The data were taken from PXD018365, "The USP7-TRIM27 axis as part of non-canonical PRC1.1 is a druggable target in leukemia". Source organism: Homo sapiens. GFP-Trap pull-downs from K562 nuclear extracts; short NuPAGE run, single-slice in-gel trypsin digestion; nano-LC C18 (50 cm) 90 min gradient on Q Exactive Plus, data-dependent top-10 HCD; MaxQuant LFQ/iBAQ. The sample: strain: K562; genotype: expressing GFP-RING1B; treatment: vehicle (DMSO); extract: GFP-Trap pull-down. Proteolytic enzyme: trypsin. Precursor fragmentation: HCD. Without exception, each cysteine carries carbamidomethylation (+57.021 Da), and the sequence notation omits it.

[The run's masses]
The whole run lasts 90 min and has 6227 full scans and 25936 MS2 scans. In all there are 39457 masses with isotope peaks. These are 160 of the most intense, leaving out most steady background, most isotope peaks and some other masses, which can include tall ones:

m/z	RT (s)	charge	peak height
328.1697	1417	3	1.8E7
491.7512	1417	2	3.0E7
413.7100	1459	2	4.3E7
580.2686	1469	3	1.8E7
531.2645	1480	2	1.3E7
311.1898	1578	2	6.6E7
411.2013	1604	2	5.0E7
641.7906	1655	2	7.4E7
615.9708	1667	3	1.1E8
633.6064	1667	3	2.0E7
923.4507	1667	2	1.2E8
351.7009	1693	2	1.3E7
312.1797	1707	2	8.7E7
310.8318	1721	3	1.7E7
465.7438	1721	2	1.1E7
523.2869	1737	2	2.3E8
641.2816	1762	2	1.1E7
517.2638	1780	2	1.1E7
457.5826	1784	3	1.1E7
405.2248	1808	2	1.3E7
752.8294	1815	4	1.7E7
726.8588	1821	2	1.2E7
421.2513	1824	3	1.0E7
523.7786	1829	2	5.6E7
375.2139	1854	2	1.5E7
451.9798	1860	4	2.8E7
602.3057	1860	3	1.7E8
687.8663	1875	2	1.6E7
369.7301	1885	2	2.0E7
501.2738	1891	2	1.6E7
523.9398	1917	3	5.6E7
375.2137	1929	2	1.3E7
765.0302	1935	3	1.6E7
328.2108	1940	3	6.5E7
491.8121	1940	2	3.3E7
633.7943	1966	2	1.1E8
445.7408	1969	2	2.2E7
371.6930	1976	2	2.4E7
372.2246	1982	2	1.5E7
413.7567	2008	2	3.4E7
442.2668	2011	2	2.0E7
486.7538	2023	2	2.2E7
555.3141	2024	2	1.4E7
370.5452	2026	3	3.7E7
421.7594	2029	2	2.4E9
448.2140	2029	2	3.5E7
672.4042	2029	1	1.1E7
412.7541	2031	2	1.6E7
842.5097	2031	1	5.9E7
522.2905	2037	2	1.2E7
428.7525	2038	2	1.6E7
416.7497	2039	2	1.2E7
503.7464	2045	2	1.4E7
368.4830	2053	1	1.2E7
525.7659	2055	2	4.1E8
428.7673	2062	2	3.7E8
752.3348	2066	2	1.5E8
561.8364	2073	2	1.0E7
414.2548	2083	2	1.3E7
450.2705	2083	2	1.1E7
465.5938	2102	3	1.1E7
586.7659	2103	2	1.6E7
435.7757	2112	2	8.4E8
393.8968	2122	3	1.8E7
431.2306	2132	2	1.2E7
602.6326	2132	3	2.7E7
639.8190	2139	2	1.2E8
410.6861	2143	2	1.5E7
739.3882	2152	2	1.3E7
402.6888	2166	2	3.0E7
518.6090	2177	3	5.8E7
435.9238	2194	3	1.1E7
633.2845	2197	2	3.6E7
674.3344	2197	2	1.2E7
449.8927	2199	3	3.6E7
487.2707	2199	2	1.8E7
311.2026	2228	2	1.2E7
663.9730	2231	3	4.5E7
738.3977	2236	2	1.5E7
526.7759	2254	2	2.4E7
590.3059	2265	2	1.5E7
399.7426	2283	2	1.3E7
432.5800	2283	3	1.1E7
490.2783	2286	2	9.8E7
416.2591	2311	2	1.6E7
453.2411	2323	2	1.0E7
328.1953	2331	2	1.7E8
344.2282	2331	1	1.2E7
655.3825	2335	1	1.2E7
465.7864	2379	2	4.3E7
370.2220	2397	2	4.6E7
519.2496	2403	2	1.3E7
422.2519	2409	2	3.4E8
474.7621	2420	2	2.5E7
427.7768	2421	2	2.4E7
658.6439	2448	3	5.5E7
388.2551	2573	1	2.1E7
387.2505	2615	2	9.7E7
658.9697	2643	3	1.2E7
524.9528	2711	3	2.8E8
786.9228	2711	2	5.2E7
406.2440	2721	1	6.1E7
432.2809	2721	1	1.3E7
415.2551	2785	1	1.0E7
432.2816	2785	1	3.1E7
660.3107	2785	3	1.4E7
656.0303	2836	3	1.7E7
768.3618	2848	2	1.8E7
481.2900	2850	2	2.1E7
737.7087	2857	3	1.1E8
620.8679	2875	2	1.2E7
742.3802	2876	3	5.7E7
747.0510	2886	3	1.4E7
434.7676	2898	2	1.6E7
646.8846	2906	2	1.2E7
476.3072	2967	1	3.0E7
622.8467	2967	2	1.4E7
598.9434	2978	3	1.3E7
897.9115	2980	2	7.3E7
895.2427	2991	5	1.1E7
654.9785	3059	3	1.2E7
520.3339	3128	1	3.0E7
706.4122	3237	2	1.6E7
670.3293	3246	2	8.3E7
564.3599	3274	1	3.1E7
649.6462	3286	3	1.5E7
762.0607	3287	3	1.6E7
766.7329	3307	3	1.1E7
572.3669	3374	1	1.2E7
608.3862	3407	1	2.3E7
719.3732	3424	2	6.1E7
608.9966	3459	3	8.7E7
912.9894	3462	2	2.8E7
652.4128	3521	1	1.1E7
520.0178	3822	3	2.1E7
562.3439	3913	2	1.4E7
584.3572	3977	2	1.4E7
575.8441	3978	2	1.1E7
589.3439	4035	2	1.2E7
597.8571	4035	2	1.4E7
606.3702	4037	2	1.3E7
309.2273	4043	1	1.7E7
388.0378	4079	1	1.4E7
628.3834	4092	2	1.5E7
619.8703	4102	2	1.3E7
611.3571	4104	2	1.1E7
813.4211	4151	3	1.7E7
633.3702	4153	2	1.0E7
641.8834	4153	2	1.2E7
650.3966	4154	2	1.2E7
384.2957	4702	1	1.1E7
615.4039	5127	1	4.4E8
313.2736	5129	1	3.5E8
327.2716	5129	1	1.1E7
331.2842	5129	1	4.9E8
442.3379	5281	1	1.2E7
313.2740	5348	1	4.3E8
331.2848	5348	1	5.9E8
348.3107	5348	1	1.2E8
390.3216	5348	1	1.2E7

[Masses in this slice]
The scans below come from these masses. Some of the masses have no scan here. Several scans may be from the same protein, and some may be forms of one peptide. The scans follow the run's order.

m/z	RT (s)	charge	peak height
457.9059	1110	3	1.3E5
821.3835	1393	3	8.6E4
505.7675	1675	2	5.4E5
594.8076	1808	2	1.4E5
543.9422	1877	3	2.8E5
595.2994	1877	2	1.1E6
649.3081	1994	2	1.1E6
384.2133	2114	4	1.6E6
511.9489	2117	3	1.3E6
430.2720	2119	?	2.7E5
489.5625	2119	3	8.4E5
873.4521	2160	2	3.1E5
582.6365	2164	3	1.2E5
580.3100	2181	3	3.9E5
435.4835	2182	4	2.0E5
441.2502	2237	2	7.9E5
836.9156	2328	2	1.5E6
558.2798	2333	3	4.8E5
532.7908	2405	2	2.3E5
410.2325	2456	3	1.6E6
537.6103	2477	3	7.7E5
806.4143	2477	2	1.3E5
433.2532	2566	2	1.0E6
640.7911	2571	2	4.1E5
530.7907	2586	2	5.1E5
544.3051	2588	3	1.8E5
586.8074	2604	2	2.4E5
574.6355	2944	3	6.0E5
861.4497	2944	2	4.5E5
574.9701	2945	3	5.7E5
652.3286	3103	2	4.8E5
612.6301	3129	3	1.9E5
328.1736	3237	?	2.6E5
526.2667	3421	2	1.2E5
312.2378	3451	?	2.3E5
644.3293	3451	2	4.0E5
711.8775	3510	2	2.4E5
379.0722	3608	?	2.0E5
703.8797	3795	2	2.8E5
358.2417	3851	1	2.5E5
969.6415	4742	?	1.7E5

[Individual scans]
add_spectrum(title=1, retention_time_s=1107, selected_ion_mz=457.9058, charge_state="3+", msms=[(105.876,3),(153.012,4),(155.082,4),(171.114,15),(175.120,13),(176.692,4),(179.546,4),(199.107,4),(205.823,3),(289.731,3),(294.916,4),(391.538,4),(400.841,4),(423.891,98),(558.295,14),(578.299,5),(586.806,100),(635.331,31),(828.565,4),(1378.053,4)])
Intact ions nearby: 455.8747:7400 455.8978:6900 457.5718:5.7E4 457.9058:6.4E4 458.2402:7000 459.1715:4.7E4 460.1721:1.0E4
Candidates:
  TPGSDKERPVER at M+1 (confidence 0.90)
Protein: Probable fibrosin-1 (FBRS, Q9HAH7)
Peak labels:
internal-PG	155.082
a2	171.114
y1	175.120
b2	199.107
y10^3+	391.538
y11^3+	423.891
y9^2+	558.295
y10-NH3^2+	578.299
y10^2+	586.806
y11^2+	635.331

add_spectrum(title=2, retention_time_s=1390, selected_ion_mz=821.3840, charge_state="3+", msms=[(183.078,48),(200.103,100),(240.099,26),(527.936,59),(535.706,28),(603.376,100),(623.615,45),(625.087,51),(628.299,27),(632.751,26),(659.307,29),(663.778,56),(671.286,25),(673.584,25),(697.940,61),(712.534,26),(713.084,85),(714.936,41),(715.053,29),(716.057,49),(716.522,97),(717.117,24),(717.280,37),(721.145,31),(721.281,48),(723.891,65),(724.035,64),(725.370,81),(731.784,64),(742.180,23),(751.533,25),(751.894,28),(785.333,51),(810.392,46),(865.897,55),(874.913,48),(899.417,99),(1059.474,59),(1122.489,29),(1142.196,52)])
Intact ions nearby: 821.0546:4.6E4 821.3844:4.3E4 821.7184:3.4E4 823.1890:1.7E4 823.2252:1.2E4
Candidates:
  AQQQEEQGSVNDVKEEEKEEK at M+1 (confidence 0.50)
  AQQQEEQ[Deamidated]GSVNDVKEEEKEEK (confidence 0.05)
The 1 Da shift has two readings: isotope or deamidation.
Protein: Ribosomal biogenesis protein LAS1L (LAS1L, Q9Y4W2), if the peptide is right
Peak labels under the best match:
b2-NH3	183.078
b2	200.103
y14^2+	810.392
y15-NH3^2+	865.897

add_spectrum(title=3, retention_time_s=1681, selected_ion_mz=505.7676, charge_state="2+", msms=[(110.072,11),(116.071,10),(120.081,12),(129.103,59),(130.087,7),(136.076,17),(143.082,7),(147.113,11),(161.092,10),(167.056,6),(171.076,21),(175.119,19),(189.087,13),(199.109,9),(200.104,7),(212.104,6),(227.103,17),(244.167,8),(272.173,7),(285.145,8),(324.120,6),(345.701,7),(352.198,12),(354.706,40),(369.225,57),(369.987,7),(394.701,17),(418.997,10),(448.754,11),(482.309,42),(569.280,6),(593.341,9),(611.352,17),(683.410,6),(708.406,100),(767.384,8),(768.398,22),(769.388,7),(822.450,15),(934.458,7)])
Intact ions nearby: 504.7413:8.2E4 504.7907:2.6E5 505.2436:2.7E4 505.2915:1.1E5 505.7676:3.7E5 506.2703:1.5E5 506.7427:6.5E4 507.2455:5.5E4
Candidates:
  STNPELPPR (confidence 0.99)
Protein: Probable fibrosin-1 (FBRS, Q9HAH7)
Peak labels:
a2	161.092
b2-H2O	171.076
y1	175.119
b2	189.087
internal-PE-CO	199.109
internal-NP	212.104
internal-PE	227.103
y2	272.173
y6-H2O^2+	345.701
y3-NH3	352.198
y6^2+	354.706
y3	369.225
y4	482.309
y5-H2O	593.341
y5	611.352
y6	708.406
y7	822.450

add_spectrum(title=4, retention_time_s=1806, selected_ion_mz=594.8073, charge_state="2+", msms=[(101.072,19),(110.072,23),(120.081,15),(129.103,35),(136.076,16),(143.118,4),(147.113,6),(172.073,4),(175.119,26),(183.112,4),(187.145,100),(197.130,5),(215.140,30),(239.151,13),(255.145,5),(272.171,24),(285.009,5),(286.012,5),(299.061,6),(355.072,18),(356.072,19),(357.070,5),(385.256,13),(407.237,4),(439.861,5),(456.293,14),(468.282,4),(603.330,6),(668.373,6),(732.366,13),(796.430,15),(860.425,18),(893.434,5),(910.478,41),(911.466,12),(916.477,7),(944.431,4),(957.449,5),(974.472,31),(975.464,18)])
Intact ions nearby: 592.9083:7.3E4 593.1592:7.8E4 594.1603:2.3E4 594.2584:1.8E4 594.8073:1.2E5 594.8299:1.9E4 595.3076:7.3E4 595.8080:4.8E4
Candidates:
  TLNGAEM[Oxidation]APIR (confidence 0.98)
Protein: Polycomb protein SCMH1 (SCMH1, Q96GD3)
Peak labels:
internal-NG	172.073
y1	175.119
a2	187.145
b2-H2O	197.130
b2	215.140
y3	385.256
y4	456.293
y5	603.330
y6-CH4SO	668.373
y6	732.366
y8-CH4SO	796.430
y8	860.425
y9-CH4SO	910.478
y9-NH3	957.449
y9	974.472

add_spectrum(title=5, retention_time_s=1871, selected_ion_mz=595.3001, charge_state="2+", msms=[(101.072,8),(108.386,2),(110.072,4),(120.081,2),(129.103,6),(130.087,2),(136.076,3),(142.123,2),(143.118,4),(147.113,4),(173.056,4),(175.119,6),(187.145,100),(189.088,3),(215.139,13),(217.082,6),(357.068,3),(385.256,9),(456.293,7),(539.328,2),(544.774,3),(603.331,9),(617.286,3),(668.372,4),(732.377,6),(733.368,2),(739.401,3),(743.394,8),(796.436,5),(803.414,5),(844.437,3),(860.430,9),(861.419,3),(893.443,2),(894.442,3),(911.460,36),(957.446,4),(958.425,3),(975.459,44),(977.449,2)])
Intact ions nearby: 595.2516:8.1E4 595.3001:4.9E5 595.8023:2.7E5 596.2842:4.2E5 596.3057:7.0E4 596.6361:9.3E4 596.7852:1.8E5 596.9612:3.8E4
Compared with scan 4, the neutral mass is about 0.99 Da heavier. Recurring here: that scan's b2, y1, y3, y4, y5, y6 and y8. Moved by the same mass: scan 4's y9 to 975.459.
Candidates:
  TLN[Deamidated]GAEM[Oxidation]APIR (confidence 0.99)
Protein: Polycomb protein SCMH1 (SCMH1, Q96GD3)
Peak labels:
internal-N[Deamidated]G	173.056
y1	175.119
a2	187.145
b2	215.139
y3	385.256
y4	456.293
y5-CH4SO	539.328
y10^2+	544.774
y5	603.331
y6-CH4SO	668.372
y6	732.377
y8-CH4SO	796.436
y7	803.414
y8	860.430
y9-CH4SO	911.460
y9-H2O	957.446
y9-NH3	958.425
y9	975.459

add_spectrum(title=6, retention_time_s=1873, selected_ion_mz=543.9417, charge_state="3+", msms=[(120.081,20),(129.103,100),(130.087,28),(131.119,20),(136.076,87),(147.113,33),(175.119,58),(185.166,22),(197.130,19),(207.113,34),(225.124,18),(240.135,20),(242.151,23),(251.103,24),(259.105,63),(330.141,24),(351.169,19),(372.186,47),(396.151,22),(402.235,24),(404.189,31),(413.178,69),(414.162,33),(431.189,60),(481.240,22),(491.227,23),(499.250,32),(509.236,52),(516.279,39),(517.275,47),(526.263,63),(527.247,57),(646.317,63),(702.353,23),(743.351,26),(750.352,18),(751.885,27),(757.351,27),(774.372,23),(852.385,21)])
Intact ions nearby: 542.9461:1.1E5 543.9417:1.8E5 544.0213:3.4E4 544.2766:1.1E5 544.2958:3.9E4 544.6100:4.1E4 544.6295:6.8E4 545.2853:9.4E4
Candidates:
  LQEKEDLQELNDR (confidence 0.99)
Protein: Prelamin-A/C (LMNA, P02545)
Peak labels:
y1	175.119
b2-NH3	225.124
b2	242.151
b6^2+	372.186
y3	404.189
y4	517.275
y5	646.317
b6	743.351
y12-NH3^2+	750.352
y6-NH3	757.351
y6	774.372

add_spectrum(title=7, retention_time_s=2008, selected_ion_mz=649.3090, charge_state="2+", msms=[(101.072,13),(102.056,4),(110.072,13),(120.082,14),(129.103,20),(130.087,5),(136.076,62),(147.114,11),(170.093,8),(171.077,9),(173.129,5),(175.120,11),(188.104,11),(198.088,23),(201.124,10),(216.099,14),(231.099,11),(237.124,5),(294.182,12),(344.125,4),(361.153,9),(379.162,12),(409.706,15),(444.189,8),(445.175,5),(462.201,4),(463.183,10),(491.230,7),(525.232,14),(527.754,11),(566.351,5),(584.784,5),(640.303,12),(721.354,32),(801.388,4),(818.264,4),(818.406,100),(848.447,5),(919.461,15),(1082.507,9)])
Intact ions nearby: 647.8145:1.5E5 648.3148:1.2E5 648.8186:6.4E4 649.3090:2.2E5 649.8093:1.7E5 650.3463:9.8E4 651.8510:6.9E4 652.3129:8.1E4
Candidates:
  QSYTPPSNEFK (confidence 0.99)
Protein: Polycomb protein SCMH1 (SCMH1, Q96GD3)
Peak labels:
a1	101.072
imm E	102.056
imm F	120.082
y1-H2O	129.103
y1-NH3	130.087
imm Y	136.076
y1	147.114
a2	188.104
b2-H2O	198.088
b2	216.099
y2	294.182
b3-H2O	361.153
b3	379.162
y7^2+	409.706
b4-H2O	462.201
b4-NH3	463.183
internal-PPSNE	525.232
precursor-H2O^2+	640.303
y6	721.354
y7	818.406
y8	919.461

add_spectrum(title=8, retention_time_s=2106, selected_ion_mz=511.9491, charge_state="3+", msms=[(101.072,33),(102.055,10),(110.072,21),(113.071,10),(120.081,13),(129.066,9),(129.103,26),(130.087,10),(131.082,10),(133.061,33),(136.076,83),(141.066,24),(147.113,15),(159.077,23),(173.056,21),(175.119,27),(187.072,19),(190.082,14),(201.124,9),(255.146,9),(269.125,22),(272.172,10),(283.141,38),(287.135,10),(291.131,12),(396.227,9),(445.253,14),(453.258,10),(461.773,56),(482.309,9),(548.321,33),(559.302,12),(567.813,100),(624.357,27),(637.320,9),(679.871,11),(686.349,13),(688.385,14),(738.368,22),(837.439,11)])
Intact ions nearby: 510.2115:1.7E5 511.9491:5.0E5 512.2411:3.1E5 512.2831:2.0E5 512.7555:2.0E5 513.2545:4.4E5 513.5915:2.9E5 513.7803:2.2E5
Candidates:
  GTQIPDHFRPPLR (confidence 0.95)
Protein: Probable fibrosin-1 (FBRS, Q9HAH7)
Peak labels:
imm Q	101.072
imm H	110.072
imm F	120.081
a2	131.082
b2-H2O	141.066
b2	159.077
y1	175.119
b3-H2O	269.125
b3	287.135
y7-NH3^2+	453.258
y7^2+	461.773
y4	482.309
y9-NH3^2+	559.302
y9^2+	567.813
y10^2+	624.357
y11-NH3^2+	679.871
y11^2+	688.385

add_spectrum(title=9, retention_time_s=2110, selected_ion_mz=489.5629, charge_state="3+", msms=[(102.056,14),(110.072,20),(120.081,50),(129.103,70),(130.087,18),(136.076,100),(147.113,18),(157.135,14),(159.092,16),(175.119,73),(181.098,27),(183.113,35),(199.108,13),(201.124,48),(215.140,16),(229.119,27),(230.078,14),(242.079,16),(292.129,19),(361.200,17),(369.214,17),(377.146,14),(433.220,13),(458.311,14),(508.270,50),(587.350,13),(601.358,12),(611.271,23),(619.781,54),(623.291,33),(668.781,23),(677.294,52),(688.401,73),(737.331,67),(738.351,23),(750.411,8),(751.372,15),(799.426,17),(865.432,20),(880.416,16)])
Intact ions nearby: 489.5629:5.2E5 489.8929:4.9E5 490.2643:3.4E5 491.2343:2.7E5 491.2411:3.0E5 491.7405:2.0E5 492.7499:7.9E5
Candidates:
  LDGSDNKNDFWR (confidence 0.99)
Protein: Polycomb protein SCMH1 (SCMH1, Q96GD3)
Peak labels:
imm F	120.081
imm W	159.092
y1	175.119
a2	201.124
b2	229.119
internal-DN	230.078
y2	361.200
internal-NDF	377.146
y6^2+	433.220
y3	508.270
y10-NH3^2+	611.271
y10^2+	619.781
y4	623.291
y11-NH3^2+	668.781
y11^2+	677.294
y5	737.331
y6	865.432

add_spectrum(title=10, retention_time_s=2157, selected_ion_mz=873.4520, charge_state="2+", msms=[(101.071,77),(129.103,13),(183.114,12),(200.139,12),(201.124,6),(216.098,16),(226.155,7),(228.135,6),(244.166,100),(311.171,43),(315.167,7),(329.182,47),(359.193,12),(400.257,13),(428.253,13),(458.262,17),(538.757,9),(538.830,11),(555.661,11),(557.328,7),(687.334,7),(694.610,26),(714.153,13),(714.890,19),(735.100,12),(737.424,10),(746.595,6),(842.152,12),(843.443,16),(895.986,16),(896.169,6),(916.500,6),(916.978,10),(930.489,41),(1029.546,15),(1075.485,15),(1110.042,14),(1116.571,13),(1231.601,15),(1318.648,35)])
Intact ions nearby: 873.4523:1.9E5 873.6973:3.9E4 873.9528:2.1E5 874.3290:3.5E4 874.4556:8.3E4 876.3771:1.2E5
Candidates:
  LSQVSDSVSGQTVVDPK (confidence 0.99)
Protein: Pre-mRNA-processing factor 6 (PRPF6, O94906)
Peak labels:
imm Q	101.071
y1-H2O	129.103
b2-H2O	183.114
internal-QV-CO	200.139
b2	201.124
internal-SQ	216.098
y2-H2O	226.155
internal-QV	228.135
y2	244.166
b3-H2O	311.171
internal-SQV	315.167
b3	329.182
y3	359.193
a4	400.257
b4	428.253
y4	458.262
y5	557.328
y9	930.489
y10	1029.546
y12	1231.601
y13	1318.648

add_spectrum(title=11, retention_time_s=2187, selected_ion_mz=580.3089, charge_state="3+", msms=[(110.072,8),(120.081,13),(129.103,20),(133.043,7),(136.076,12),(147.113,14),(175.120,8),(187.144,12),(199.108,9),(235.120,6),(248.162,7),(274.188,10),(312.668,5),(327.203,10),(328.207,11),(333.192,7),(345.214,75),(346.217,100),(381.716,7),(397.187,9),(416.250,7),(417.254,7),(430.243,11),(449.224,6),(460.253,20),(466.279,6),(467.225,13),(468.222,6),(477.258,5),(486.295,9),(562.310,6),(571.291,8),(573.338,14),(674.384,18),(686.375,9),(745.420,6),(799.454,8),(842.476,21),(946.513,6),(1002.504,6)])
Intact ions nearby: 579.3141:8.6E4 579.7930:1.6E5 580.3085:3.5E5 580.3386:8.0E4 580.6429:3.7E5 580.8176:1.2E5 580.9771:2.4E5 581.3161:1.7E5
Candidates:
  KNPHFICPATIGEVR (confidence 0.99)
Protein: Polycomb protein SCMH1 (SCMH1, Q96GD3)
Peak labels:
imm H	110.072
imm F	120.081
imm C(cam)	133.043
y1	175.120
y2	274.188
b5^2+	312.668
b7^2+	449.224
y4	460.253
b4	477.258
y5	573.338
y6	674.384
y7	745.420
y8	842.476
y9	1002.504

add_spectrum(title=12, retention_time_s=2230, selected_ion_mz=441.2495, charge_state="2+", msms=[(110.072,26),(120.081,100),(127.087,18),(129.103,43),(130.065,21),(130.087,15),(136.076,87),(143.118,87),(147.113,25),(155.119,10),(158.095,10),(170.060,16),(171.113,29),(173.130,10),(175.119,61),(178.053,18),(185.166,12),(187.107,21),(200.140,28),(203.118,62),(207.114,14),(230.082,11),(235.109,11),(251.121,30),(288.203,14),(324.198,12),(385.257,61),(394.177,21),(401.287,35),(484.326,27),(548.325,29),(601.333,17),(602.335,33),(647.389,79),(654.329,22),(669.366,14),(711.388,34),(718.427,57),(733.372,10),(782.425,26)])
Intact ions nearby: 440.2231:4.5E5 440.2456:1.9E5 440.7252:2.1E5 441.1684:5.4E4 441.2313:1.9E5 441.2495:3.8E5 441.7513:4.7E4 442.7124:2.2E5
Candidates:
  VAYM[Oxidation]ILR (confidence 0.99)
Protein: Probable fibrosin-1 (FBRS, Q9HAH7)
Peak labels:
imm Y	136.076
a2	143.118
y1-NH3	158.095
b2	171.113
y1	175.119
y2	288.203
y3	401.287
y4-CH4SO	484.326
y4	548.325
y5-CH4SO	647.389
y5	711.388
y6-CH4SO	718.427
y6	782.425

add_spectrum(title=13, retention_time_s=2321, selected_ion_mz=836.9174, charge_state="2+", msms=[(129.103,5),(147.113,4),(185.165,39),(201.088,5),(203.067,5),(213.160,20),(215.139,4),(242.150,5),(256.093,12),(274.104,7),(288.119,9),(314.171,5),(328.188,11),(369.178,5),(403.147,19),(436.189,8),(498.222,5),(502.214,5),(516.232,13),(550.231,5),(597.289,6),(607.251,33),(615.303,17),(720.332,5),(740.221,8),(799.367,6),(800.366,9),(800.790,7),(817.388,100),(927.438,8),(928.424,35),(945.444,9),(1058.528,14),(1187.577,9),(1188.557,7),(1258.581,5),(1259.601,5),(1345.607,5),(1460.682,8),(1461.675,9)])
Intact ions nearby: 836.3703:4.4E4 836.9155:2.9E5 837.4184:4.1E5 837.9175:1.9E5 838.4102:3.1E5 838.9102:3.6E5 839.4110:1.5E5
Candidates:
  LVDSAEIQPIGNCEK (confidence 0.99)
Protein: Polycomb protein SCMH1 (SCMH1, Q96GD3)
Peak labels:
y1-H2O	129.103
y1	147.113
a2	185.165
internal-AE	201.088
internal-DS	203.067
b2	213.160
internal-IQ	242.150
internal-DSA-H2O	256.093
internal-DSA	274.104
internal-SAE	288.119
internal-AEI	314.171
b3	328.188
internal-DSAE	403.147
y3	436.189
y4	550.231
b6-H2O	597.289
y5	607.251
b6	615.303
y6	720.332
y7-H2O	799.367
y7-NH3	800.366
y7	817.388
y8-H2O	927.438
y8-NH3	928.424
y8	945.444
y9	1058.528
y10	1187.577
y13	1460.682
y13 iso1	1461.675

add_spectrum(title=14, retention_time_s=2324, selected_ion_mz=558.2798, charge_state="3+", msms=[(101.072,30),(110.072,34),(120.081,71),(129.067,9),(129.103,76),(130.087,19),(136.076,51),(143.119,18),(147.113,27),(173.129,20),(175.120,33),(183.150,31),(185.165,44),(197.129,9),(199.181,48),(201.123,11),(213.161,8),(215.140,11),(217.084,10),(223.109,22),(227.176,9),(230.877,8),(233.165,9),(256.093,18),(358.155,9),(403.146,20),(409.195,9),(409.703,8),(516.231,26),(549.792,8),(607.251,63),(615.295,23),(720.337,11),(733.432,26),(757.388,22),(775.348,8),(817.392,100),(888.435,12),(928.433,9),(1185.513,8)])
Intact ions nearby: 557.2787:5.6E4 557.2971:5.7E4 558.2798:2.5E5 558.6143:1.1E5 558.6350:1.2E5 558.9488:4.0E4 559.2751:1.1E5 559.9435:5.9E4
Same neutral mass as scan 13, at another charge and at about the same time. Recurring here: that scan's b2, b6, y1, y5, y6 and y7.
Candidates:
  LVDSAEIQPIGNCEK (confidence 0.90)
Protein: Polycomb protein SCMH1 (SCMH1, Q96GD3)
Peak labels:
imm Q	101.072
y1-H2O	129.103
y1-NH3	130.087
y1	147.113
a2	185.165
b2	213.161
internal-DSAE	403.146
y7^2+	409.195
y5	607.251
b6	615.295
y6	720.337
y7	817.392
y8-NH3	928.433

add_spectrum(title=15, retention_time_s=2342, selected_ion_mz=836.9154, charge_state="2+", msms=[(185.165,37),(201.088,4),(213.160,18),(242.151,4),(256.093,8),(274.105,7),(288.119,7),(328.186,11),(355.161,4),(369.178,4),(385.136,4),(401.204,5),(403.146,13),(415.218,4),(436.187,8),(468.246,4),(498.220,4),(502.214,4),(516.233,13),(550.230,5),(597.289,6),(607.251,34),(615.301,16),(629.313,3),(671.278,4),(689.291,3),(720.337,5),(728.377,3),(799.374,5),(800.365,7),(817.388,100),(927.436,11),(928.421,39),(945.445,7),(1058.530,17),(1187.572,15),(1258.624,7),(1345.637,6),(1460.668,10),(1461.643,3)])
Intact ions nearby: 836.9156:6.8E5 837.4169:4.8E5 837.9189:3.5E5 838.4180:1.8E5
Same neutral mass as scan 14, in a different charge state and at about the same time. The peaks in common include scan 14's b2, b6, y5, y6 and y7.
Candidates:
  LVDSAEIQPIGNCEK (confidence 0.99)
Protein: Polycomb protein SCMH1 (SCMH1, Q96GD3)
Peak labels:
a2	185.165
internal-AE	201.088
b2	213.160
internal-IQ	242.151
internal-DSA-H2O	256.093
internal-DSA	274.105
internal-SAE	288.119
b3	328.186
internal-SAEI	401.204
internal-DSAE	403.146
b4	415.218
y3	436.187
b5-H2O	468.246
y4	550.230
b6-H2O	597.289
y5	607.251
b6	615.301
internal-PIGNCE	671.278
y6	720.337
b7	728.377
y7-H2O	799.374
y7-NH3	800.365
y7	817.388
y8-H2O	927.436
y8-NH3	928.421
y8	945.445
y9	1058.530
y10	1187.572
y12	1345.637
y13	1460.668

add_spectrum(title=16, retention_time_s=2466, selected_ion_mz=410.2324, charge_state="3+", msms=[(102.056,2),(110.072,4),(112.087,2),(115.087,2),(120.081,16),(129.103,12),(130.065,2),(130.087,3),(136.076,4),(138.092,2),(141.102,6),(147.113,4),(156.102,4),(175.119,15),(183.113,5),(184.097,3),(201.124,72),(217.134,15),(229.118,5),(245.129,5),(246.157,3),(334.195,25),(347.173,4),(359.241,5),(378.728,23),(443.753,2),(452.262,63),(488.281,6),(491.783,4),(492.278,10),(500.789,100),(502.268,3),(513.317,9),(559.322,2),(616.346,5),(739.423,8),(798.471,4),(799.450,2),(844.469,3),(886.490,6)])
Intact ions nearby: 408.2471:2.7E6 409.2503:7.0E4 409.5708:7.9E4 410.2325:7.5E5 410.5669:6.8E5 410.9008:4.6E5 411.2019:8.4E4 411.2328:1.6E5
Candidates:
  DLPFSRPQLR (confidence 0.99)
Protein: Probable fibrosin-1 (FBRS, Q9HAH7)
Peak labels:
imm R-NH3	112.087
imm F	120.081
y1	175.119
a2	201.124
internal-PF-CO	217.134
b2	229.118
internal-PF	245.129
y8^3+	334.195
y6^2+	378.728
y7-NH3^2+	443.753
y7^2+	452.262
y8-H2O^2+	491.783
y8-NH3^2+	492.278
y8^2+	500.789
y4	513.317
y6-NH3	739.423
y7-NH3	886.490

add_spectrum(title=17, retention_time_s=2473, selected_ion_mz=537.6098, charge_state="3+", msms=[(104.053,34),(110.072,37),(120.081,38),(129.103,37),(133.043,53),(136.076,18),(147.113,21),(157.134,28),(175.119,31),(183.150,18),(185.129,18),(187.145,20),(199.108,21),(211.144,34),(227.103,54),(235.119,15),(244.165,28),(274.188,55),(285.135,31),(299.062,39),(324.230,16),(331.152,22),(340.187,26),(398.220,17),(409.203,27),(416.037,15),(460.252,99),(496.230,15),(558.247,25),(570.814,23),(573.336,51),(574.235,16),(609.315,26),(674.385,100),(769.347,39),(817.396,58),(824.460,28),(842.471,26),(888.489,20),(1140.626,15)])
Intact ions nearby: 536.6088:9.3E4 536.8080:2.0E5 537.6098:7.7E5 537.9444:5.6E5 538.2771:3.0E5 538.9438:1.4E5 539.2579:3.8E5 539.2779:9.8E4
Against scan 11, the neutral mass is about 128.10 Da lighter. Recurring here: scan 11's y1, y2, y4, y5, y6 and y8.
Candidates:
  NPHFICPATIGEVR (confidence 0.99)
Protein: Polycomb protein SCMH1 (SCMH1, Q96GD3)
Peak labels:
imm H	110.072
imm F	120.081
imm C(cam)	133.043
y1	175.119
internal-PH	235.119
y2	274.188
internal-HF	285.135
b3-H2O	331.152
internal-HFI	398.220
y4	460.252
b4	496.230
internal-HFIC	558.247
y5	573.336
b5	609.315
y6	674.385
b6	769.347
y8-H2O	824.460
y8	842.471

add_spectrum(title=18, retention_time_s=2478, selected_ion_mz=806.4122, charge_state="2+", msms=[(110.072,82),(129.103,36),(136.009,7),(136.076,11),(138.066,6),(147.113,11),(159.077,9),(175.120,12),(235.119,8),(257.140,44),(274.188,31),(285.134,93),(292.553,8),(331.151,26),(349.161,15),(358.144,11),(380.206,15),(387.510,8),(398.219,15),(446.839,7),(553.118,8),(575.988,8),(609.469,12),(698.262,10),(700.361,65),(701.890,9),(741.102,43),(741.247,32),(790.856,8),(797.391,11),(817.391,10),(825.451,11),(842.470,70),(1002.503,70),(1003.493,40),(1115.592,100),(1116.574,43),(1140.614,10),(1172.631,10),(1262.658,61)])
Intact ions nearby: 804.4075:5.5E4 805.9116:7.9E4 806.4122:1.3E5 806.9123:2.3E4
Candidates:
  NPHFICPATIGEVR at M+1 (confidence 0.99)
Protein: Polycomb protein SCMH1 (SCMH1, Q96GD3)
Peak labels:
imm H	110.072
y1	175.120
internal-PH	235.119
internal-HF-CO	257.140
y2	274.188
internal-HF	285.134
b3-H2O	331.151
b3	349.161
internal-HFI	398.219
y12^2+	700.361
precursor-NH3^2+	797.391
y8-NH3	825.451
y8	842.470
y9	1002.503
y10	1115.592
y11	1262.658

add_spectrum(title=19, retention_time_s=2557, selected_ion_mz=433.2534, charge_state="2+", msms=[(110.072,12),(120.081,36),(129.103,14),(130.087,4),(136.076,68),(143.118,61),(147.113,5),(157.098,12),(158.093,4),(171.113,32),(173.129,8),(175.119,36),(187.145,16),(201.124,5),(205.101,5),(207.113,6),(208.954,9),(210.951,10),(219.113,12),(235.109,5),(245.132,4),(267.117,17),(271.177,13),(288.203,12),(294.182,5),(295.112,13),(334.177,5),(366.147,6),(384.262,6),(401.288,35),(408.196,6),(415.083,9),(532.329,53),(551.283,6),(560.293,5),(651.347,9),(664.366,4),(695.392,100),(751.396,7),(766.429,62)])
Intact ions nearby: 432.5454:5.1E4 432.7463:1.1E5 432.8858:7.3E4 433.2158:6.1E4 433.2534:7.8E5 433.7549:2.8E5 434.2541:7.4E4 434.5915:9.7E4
Against scan 12, this peptide measures about 15.99 Da lighter. Shared peaks include scan 12's b2, y1, y2 and y3. Moved by the same mass: scan 12's y4 to 532.329, y5 to 695.392, y6 to 766.429.
Candidates:
  VAYMILR (confidence 0.99)
Protein: Probable fibrosin-1 (FBRS, Q9HAH7)
Peak labels:
imm Y	136.076
a2	143.118
y1-NH3	158.093
b2	171.113
y1	175.119
internal-AY-CO	207.113
internal-AY	235.109
internal-MI	245.132
internal-YM-CO	267.117
y2-NH3	271.177
y2	288.203
internal-YM	295.112
b3	334.177
internal-AYM	366.147
y3-NH3	384.262
y3	401.288
internal-YMI	408.196
y4	532.329
b5-H2O	560.293
y5	695.392
y6	766.429

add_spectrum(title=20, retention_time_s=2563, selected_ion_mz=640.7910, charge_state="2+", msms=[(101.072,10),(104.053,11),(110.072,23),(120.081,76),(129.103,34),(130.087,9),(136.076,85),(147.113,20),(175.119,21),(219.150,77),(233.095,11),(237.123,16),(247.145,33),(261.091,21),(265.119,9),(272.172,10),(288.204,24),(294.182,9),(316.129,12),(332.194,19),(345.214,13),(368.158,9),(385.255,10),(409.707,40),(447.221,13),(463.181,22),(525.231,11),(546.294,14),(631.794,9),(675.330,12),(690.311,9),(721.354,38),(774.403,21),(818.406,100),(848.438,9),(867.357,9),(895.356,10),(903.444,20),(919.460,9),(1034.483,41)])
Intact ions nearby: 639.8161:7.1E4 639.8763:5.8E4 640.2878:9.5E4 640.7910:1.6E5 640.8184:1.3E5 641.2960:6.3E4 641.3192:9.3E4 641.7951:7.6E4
Relative to scan 7, the neutral mass is about 17.04 Da lighter. Recurring here: scan 7's y1, y2, y6, y7, y7^2+ and y8.
Candidates:
  [Gln->pyro-Glu]-QSYTPPSNEFK (confidence 0.90)
Protein: Polycomb protein SCMH1 (SCMH1, Q96GD3)
Peak labels:
imm Q	101.072
imm F	120.081
y1-H2O	129.103
y1-NH3	130.087
imm Y	136.076
y1	147.113
internal-YT-CO	237.123
internal-YT	265.119
y2	294.182
y7^2+	409.707
b4	463.181
internal-PPSNE	525.231
precursor-H2O^2+	631.794
y6	721.354
y7	818.406
y8	919.460
Apparently also in the isolation window: FVMEVEVDGQK, charge 2, m/z 640.82; its peaks: b2 247.145, y3 332.194, y4 447.221, y6 675.330, y7 774.403, y8 903.444, y9 1034.483

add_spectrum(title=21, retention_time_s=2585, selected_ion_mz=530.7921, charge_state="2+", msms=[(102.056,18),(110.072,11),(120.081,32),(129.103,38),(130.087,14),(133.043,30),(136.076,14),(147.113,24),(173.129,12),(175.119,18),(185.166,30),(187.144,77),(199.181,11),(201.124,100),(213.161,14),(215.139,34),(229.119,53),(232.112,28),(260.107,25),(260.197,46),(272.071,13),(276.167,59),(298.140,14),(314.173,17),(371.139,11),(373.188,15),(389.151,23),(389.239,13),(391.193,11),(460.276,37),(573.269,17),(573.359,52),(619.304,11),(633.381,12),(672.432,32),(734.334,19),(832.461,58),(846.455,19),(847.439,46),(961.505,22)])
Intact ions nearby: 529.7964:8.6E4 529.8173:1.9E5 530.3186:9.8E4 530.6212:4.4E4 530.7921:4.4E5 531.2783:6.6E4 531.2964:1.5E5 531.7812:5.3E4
Candidates:
  VECVLAELK (confidence 0.99)
Protein: Ribosomal biogenesis protein LAS1L (LAS1L, Q9Y4W2)
Peak labels:
imm E	102.056
y1-H2O	129.103
y1-NH3	130.087
imm C(cam)	133.043
y1	147.113
internal-VL-CO	185.166
a2	201.124
internal-VL	213.161
b2	229.119
internal-CV-CO	232.112
internal-CV	260.107
y2	260.197
internal-LAE	314.173
b3-H2O	371.139
internal-CVL	373.188
b3	389.151
y3	389.239
y4	460.276
y5	573.359
y6	672.432
y7	832.461
y8	961.505

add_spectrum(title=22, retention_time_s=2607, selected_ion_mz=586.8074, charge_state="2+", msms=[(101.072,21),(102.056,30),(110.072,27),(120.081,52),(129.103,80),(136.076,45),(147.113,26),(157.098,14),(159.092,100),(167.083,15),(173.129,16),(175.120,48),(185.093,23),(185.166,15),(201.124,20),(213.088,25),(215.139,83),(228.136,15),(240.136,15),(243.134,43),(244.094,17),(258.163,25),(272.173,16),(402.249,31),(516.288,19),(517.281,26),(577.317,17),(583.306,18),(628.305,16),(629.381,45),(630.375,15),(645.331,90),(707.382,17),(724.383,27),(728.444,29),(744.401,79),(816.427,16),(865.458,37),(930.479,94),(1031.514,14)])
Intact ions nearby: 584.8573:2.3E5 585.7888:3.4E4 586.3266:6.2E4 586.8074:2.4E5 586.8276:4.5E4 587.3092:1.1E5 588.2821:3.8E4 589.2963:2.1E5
Candidates:
  LEWVQDNIR (confidence 0.95)
Protein: Pre-mRNA-processing factor 6 (PRPF6, O94906)
Peak labels:
imm Q	101.072
imm E	102.056
imm W	159.092
y1	175.120
a2	215.139
internal-VQ	228.136
b2	243.134
internal-QD	244.094
y3	402.249
y4	517.281
y5-NH3	628.305
y5	645.331
y6	744.401
y7	930.479

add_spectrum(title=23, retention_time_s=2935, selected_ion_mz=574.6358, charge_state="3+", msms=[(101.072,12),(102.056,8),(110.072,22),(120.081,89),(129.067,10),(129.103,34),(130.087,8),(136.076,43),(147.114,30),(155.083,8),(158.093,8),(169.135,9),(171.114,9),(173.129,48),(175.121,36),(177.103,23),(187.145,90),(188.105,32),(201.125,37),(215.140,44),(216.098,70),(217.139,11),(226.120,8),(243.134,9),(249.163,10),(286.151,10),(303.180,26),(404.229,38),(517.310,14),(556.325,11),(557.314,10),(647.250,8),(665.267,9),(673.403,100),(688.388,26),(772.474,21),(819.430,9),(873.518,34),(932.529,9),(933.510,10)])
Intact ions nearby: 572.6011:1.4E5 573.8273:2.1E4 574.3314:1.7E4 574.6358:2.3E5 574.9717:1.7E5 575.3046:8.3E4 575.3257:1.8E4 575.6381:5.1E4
Candidates:
  NTTSTCIATVVGLTGAR (confidence 0.99)
Protein: Polycomb protein SCMH1 (SCMH1, Q96GD3)
Peak labels:
internal-GA-CO	101.072
internal-GA	129.067
y1-NH3	158.093
internal-GL	171.114
internal-TV-CO	173.129
y1	175.121
internal-LT-CO	187.145
a2	188.105
internal-TV	201.125
internal-LT	215.140
b2	216.098
y3-NH3	286.151
y3	303.180
y4	404.229
y5	517.310
y6-H2O	556.325
y6-NH3	557.314
b6-H2O	647.250
b6	665.267
y7	673.403
y8	772.474
y9	873.518

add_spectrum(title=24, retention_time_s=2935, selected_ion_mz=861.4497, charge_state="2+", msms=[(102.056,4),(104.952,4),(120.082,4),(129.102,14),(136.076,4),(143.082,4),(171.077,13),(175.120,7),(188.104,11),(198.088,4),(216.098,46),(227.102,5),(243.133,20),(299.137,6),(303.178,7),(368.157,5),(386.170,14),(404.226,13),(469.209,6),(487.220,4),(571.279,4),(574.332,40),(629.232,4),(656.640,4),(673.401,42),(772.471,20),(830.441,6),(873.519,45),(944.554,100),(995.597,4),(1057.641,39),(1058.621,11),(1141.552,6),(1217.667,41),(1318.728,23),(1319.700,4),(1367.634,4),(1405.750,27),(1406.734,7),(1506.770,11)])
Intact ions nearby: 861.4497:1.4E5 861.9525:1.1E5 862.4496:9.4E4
The same neutral mass as scan 23, in a different charge state and at about the same time. The peaks in common include that scan's b2, y1, y3, y4, y7, y8 and y9.
Candidates:
  NTTSTCIATVVGLTGAR (confidence 0.99)
Protein: Polycomb protein SCMH1 (SCMH1, Q96GD3)
Peak labels:
y1	175.120
a2	188.104
b2-H2O	198.088
b2	216.098
b3-H2O	299.137
y3	303.178
b4-H2O	386.170
y4	404.226
b5-H2O	487.220
y6	574.332
y7	673.401
y8	772.471
y9	873.519
y10	944.554
y11	1057.641
y12	1217.667
y13	1318.728
y14	1405.750

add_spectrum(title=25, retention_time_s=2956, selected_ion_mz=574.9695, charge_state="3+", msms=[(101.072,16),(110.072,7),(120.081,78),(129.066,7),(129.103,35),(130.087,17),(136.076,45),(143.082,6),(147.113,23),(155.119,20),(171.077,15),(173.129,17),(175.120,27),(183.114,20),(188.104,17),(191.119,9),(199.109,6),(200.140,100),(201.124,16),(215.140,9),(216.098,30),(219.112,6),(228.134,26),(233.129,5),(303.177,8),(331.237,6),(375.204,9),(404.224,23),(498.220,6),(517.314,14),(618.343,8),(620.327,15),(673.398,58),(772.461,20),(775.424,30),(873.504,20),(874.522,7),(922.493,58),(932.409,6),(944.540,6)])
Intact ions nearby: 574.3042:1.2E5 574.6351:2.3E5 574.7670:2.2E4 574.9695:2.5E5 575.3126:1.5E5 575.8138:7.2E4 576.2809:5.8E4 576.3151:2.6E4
Candidates:
  NTTSTCIATVVGLTGAR at M+1 (confidence 0.99)
Protein: Polycomb protein SCMH1 (SCMH1, Q96GD3)
Peak labels:
y1	175.120
a2	188.104
b2	216.098
y3	303.177
y4	404.224
y5	517.314
y7	673.398
y8	772.461
y9	873.504
b9-H2O	932.409
y10	944.540

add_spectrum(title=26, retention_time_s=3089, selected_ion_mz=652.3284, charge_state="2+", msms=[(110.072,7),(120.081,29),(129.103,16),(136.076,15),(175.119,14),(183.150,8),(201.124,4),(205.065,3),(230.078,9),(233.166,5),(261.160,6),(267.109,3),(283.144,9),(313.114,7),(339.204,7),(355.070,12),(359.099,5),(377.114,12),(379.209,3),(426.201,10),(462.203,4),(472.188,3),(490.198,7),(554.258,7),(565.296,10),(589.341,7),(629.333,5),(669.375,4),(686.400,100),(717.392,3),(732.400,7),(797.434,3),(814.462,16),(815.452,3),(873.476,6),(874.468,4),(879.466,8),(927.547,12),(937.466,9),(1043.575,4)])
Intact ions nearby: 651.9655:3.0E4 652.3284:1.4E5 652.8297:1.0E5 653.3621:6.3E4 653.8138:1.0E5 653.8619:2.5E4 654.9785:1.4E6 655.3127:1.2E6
Candidates:
  N[Deamidated]GGM[Oxidation]LQPPLGFR (confidence 0.98)
Protein: Polycomb protein SCMH1 (SCMH1, Q96GD3)
Peak labels:
imm F	120.081
y1	175.119
internal-GM[Oxidation]	205.065
b3	230.078
b4-CH4SO	313.114
internal-LQP	339.204
b4-H2O	359.099
b4	377.114
y3	379.209
b5-CH4SO	426.201
a5	462.203
b5-H2O	472.188
b5	490.198
b6-CH4SO	554.258
y5	589.341
y6-NH3	669.375
y6	686.400
y7-NH3	797.434
y7	814.462
y8	927.547

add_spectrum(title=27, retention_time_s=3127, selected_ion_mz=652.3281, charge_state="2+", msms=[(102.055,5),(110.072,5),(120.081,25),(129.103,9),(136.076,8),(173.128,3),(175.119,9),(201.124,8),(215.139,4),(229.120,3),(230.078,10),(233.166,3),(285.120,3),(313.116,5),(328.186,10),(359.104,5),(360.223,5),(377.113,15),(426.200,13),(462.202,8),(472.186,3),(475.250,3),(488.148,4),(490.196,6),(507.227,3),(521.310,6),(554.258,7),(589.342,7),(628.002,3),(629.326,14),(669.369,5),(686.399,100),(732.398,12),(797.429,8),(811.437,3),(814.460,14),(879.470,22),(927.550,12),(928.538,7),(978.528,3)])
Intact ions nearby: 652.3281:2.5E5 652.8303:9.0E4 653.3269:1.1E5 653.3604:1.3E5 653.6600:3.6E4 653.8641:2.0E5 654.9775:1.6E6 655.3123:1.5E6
The same precursor as scan 26. Shared peaks include scan 26's b3, b4, b5, y1, y5, y6, y7 and y8.
Candidates:
  N[Deamidated]GGM[Oxidation]LQPPLGFR (confidence 0.98)
Protein: Polycomb protein SCMH1 (SCMH1, Q96GD3)
Peak labels:
imm F	120.081
y1	175.119
b3	230.078
b4-CH4SO	313.116
b4-H2O	359.104
b4	377.113
b5-CH4SO	426.200
a5	462.202
b5-H2O	472.186
b5	490.196
b6-CH4SO	554.258
y5	589.342
y6-NH3	669.369
y6	686.399
y7-NH3	797.429
y7	814.460
y8	927.550

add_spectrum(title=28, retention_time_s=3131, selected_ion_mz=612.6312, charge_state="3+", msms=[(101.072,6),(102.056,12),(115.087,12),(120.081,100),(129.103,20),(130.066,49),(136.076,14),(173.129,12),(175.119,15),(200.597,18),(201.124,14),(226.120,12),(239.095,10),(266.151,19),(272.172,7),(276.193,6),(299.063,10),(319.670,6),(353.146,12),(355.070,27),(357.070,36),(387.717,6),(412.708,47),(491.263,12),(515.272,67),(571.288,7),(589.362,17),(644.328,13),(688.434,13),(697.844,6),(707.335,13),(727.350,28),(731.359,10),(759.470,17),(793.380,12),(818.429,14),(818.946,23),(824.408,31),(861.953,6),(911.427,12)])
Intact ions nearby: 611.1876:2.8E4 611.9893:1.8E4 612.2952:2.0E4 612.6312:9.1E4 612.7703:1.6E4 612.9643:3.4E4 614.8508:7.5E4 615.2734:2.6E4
Candidates:
  ESPGAPPAFASPPDPWGR (confidence 0.90)
Protein: Probable fibrosin-1 (FBRS, Q9HAH7)
Peak labels:
a1	102.056
imm F	120.081
y1	175.119
internal-PGA	226.120
internal-APP	266.151
b4-H2O	353.146
y7^2+	412.708
internal-PGAPPA	491.263
y4	515.272
internal-PPAFAS	571.288
y13^2+	697.844
b8	707.335
y6	727.350
y7	824.408
y8	911.427

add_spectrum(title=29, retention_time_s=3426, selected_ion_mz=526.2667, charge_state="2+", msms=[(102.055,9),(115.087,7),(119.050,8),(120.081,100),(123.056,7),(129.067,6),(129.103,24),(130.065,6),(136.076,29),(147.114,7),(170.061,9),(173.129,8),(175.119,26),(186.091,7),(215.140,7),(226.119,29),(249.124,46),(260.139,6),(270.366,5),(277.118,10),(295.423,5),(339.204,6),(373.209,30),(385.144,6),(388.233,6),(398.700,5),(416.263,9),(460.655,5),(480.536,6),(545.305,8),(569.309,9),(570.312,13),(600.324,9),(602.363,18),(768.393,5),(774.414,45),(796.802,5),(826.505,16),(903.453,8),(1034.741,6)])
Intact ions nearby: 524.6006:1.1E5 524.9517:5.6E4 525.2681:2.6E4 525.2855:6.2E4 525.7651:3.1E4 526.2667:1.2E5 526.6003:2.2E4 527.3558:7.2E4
Candidates: no confident match

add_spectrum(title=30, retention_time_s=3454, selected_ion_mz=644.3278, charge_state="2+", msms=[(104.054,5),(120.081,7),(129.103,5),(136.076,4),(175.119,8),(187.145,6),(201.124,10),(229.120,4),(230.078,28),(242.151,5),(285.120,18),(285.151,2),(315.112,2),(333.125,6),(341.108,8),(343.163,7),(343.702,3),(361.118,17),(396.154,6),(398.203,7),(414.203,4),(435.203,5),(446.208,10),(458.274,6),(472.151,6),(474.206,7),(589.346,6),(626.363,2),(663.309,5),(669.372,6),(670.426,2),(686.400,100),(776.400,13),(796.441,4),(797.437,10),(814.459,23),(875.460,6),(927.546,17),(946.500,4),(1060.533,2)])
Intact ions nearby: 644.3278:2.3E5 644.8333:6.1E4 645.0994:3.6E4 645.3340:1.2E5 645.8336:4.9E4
Compared with scan 27, this peptide measures about 16.00 Da lighter. Shared peaks include that scan's b3, y1, y5, y6, y7 and y8. Shifted by that mass: that scan's b4 to 361.118, b5 to 474.206.
Candidates:
  N[Deamidated]GGMLQPPLGFR (confidence 0.98)
Protein: Polycomb protein SCMH1 (SCMH1, Q96GD3)
Peak labels:
imm M	104.054
imm F	120.081
y1	175.119
b3	230.078
internal-LQ	242.151
a4	333.125
y6^2+	343.702
b4	361.118
a5	446.208
b5	474.206
y5	589.346
y6-NH3	669.372
y6	686.400
y7-NH3	797.437
y7	814.459
y8	927.546

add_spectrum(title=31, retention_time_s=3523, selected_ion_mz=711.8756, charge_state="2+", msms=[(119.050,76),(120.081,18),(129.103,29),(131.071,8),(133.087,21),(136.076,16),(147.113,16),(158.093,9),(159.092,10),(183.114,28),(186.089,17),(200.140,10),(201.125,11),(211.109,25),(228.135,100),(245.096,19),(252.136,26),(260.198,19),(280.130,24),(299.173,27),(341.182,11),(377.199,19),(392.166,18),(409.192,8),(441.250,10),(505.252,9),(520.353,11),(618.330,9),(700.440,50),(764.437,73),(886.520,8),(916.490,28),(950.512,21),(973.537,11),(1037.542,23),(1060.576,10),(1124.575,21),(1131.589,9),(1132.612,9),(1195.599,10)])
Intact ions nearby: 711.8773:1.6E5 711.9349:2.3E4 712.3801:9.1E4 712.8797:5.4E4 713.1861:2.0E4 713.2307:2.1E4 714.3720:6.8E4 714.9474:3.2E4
Candidates:
  LNASSWPM[Oxidation]FLLK (confidence 0.99)
Protein: Polycomb protein SCMH1 (SCMH1, Q96GD3)
Peak labels:
imm F	120.081
y1-H2O	129.103
y1	147.113
internal-NA-CO	158.093
imm W	159.092
internal-NA	186.089
a2	200.140
b2-NH3	211.109
b2	228.135
internal-PM[Oxidation]	245.096
y2	260.198
b3	299.173
internal-PM[Oxidation]F	392.166
y4	520.353
internal-PM[Oxidation]FLL	618.330
y6-CH4SO	700.440
y6	764.437
y7-CH4SO	886.520
y7	950.512
y8	1037.542
y9-CH4SO	1060.576
y9	1124.575
y10	1195.599

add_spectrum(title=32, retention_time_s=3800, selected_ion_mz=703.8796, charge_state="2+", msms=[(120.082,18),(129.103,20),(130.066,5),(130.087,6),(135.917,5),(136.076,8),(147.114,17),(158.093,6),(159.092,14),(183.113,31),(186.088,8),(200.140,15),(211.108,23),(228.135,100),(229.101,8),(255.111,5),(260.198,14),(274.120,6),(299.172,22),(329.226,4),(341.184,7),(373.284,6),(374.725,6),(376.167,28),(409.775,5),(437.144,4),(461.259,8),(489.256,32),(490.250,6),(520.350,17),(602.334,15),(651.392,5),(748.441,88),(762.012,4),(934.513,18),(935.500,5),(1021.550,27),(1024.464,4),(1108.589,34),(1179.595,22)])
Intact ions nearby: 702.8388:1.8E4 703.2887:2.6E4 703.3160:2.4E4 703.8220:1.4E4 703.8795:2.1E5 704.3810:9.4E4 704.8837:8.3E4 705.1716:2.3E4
Compared with scan 31, the neutral mass is about 15.99 Da lighter. Shared peaks include scan 31's b2, b3, y1, y2 and y4. Shifted by that mass: scan 31's y6 to 748.441, y8 to 1021.550, y9 to 1108.589.
Candidates:
  LNASSWPMFLLK (confidence 0.99)
Protein: Polycomb protein SCMH1 (SCMH1, Q96GD3)
Peak labels:
imm F	120.082
y1-H2O	129.103
y1-NH3	130.087
y1	147.114
internal-NA-CO	158.093
imm W	159.092
internal-NA	186.088
a2	200.140
b2-NH3	211.108
b2	228.135
internal-PM	229.101
y2	260.198
internal-SW	274.120
b3	299.172
y3	373.284
y6^2+	374.725
internal-PMF	376.167
internal-PMFL	489.256
y4	520.350
internal-PMFLL	602.334
y5	651.392
y6	748.441
y8	1021.550
y9	1108.589

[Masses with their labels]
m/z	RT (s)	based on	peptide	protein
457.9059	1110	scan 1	TPGSDKERPVER at M+1	FBRS
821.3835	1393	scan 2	AQQQEEQGSVNDVKEEEKEEK at M+1 (uncertain)	LAS1L, if the peptide is right
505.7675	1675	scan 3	STNPELPPR	FBRS
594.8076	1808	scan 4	TLNGAEM[Oxidation]APIR	SCMH1
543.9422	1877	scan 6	LQEKEDLQELNDR	LMNA
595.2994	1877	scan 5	TLN[Deamidated]GAEM[Oxidation]APIR	SCMH1
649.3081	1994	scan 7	QSYTPPSNEFK	SCMH1
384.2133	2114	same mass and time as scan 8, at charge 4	GTQIPDHFRPPLR	FBRS
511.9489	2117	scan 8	GTQIPDHFRPPLR	FBRS
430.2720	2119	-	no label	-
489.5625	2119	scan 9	LDGSDNKNDFWR	SCMH1
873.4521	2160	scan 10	LSQVSDSVSGQTVVDPK	PRPF6
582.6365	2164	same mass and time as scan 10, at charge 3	LSQVSDSVSGQTVVDPK	PRPF6
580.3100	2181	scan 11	KNPHFICPATIGEVR	SCMH1
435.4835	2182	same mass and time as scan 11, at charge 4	KNPHFICPATIGEVR	SCMH1
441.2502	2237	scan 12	VAYM[Oxidation]ILR	FBRS
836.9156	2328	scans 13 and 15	LVDSAEIQPIGNCEK	SCMH1
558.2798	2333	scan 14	LVDSAEIQPIGNCEK	SCMH1
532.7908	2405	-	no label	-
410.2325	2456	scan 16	DLPFSRPQLR	FBRS
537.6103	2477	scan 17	NPHFICPATIGEVR	SCMH1
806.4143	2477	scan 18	NPHFICPATIGEVR at M+1	SCMH1
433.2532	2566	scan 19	VAYMILR	FBRS
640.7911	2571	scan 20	[Gln->pyro-Glu]-QSYTPPSNEFK	SCMH1
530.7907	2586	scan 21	VECVLAELK	LAS1L
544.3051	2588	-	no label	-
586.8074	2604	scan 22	LEWVQDNIR	PRPF6
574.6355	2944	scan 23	NTTSTCIATVVGLTGAR	SCMH1
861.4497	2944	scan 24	NTTSTCIATVVGLTGAR	SCMH1
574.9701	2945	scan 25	NTTSTCIATVVGLTGAR at M+1	SCMH1
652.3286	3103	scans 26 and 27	N[Deamidated]GGM[Oxidation]LQPPLGFR	SCMH1
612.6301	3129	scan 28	ESPGAPPAFASPPDPWGR	FBRS
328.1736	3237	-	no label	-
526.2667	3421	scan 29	no label	-
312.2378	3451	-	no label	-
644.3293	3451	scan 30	N[Deamidated]GGMLQPPLGFR	SCMH1
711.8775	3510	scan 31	LNASSWPM[Oxidation]FLLK	SCMH1
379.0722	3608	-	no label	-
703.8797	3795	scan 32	LNASSWPMFLLK	SCMH1
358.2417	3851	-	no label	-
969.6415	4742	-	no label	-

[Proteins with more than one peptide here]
- Scans 1, 3, 8, 12, 16, 19 and 28: 6 peptides of Probable fibrosin-1 (FBRS, Q9HAH7). These scans cover residues 49-57, 69-81, 93-99, 209-226, 246-257 and 270-279 of its 460 residues.
- Scans 4, 5, 7, 9, 11, 13, 14, 15, 17, 18, 20, 23, 24, 25, 26, 27, 30, 31 and 32: 9 peptides of Polycomb protein SCMH1 (SCMH1, Q96GD3). These scans cover residues 49-59, 71-87, 92-153 and 179-193 of its 660 residues.
- Scans 10 and 22: 2 peptides of Pre-mRNA-processing factor 6 (PRPF6, O94906). These scans cover residues 255-271 and 684-692 of its 941 residues.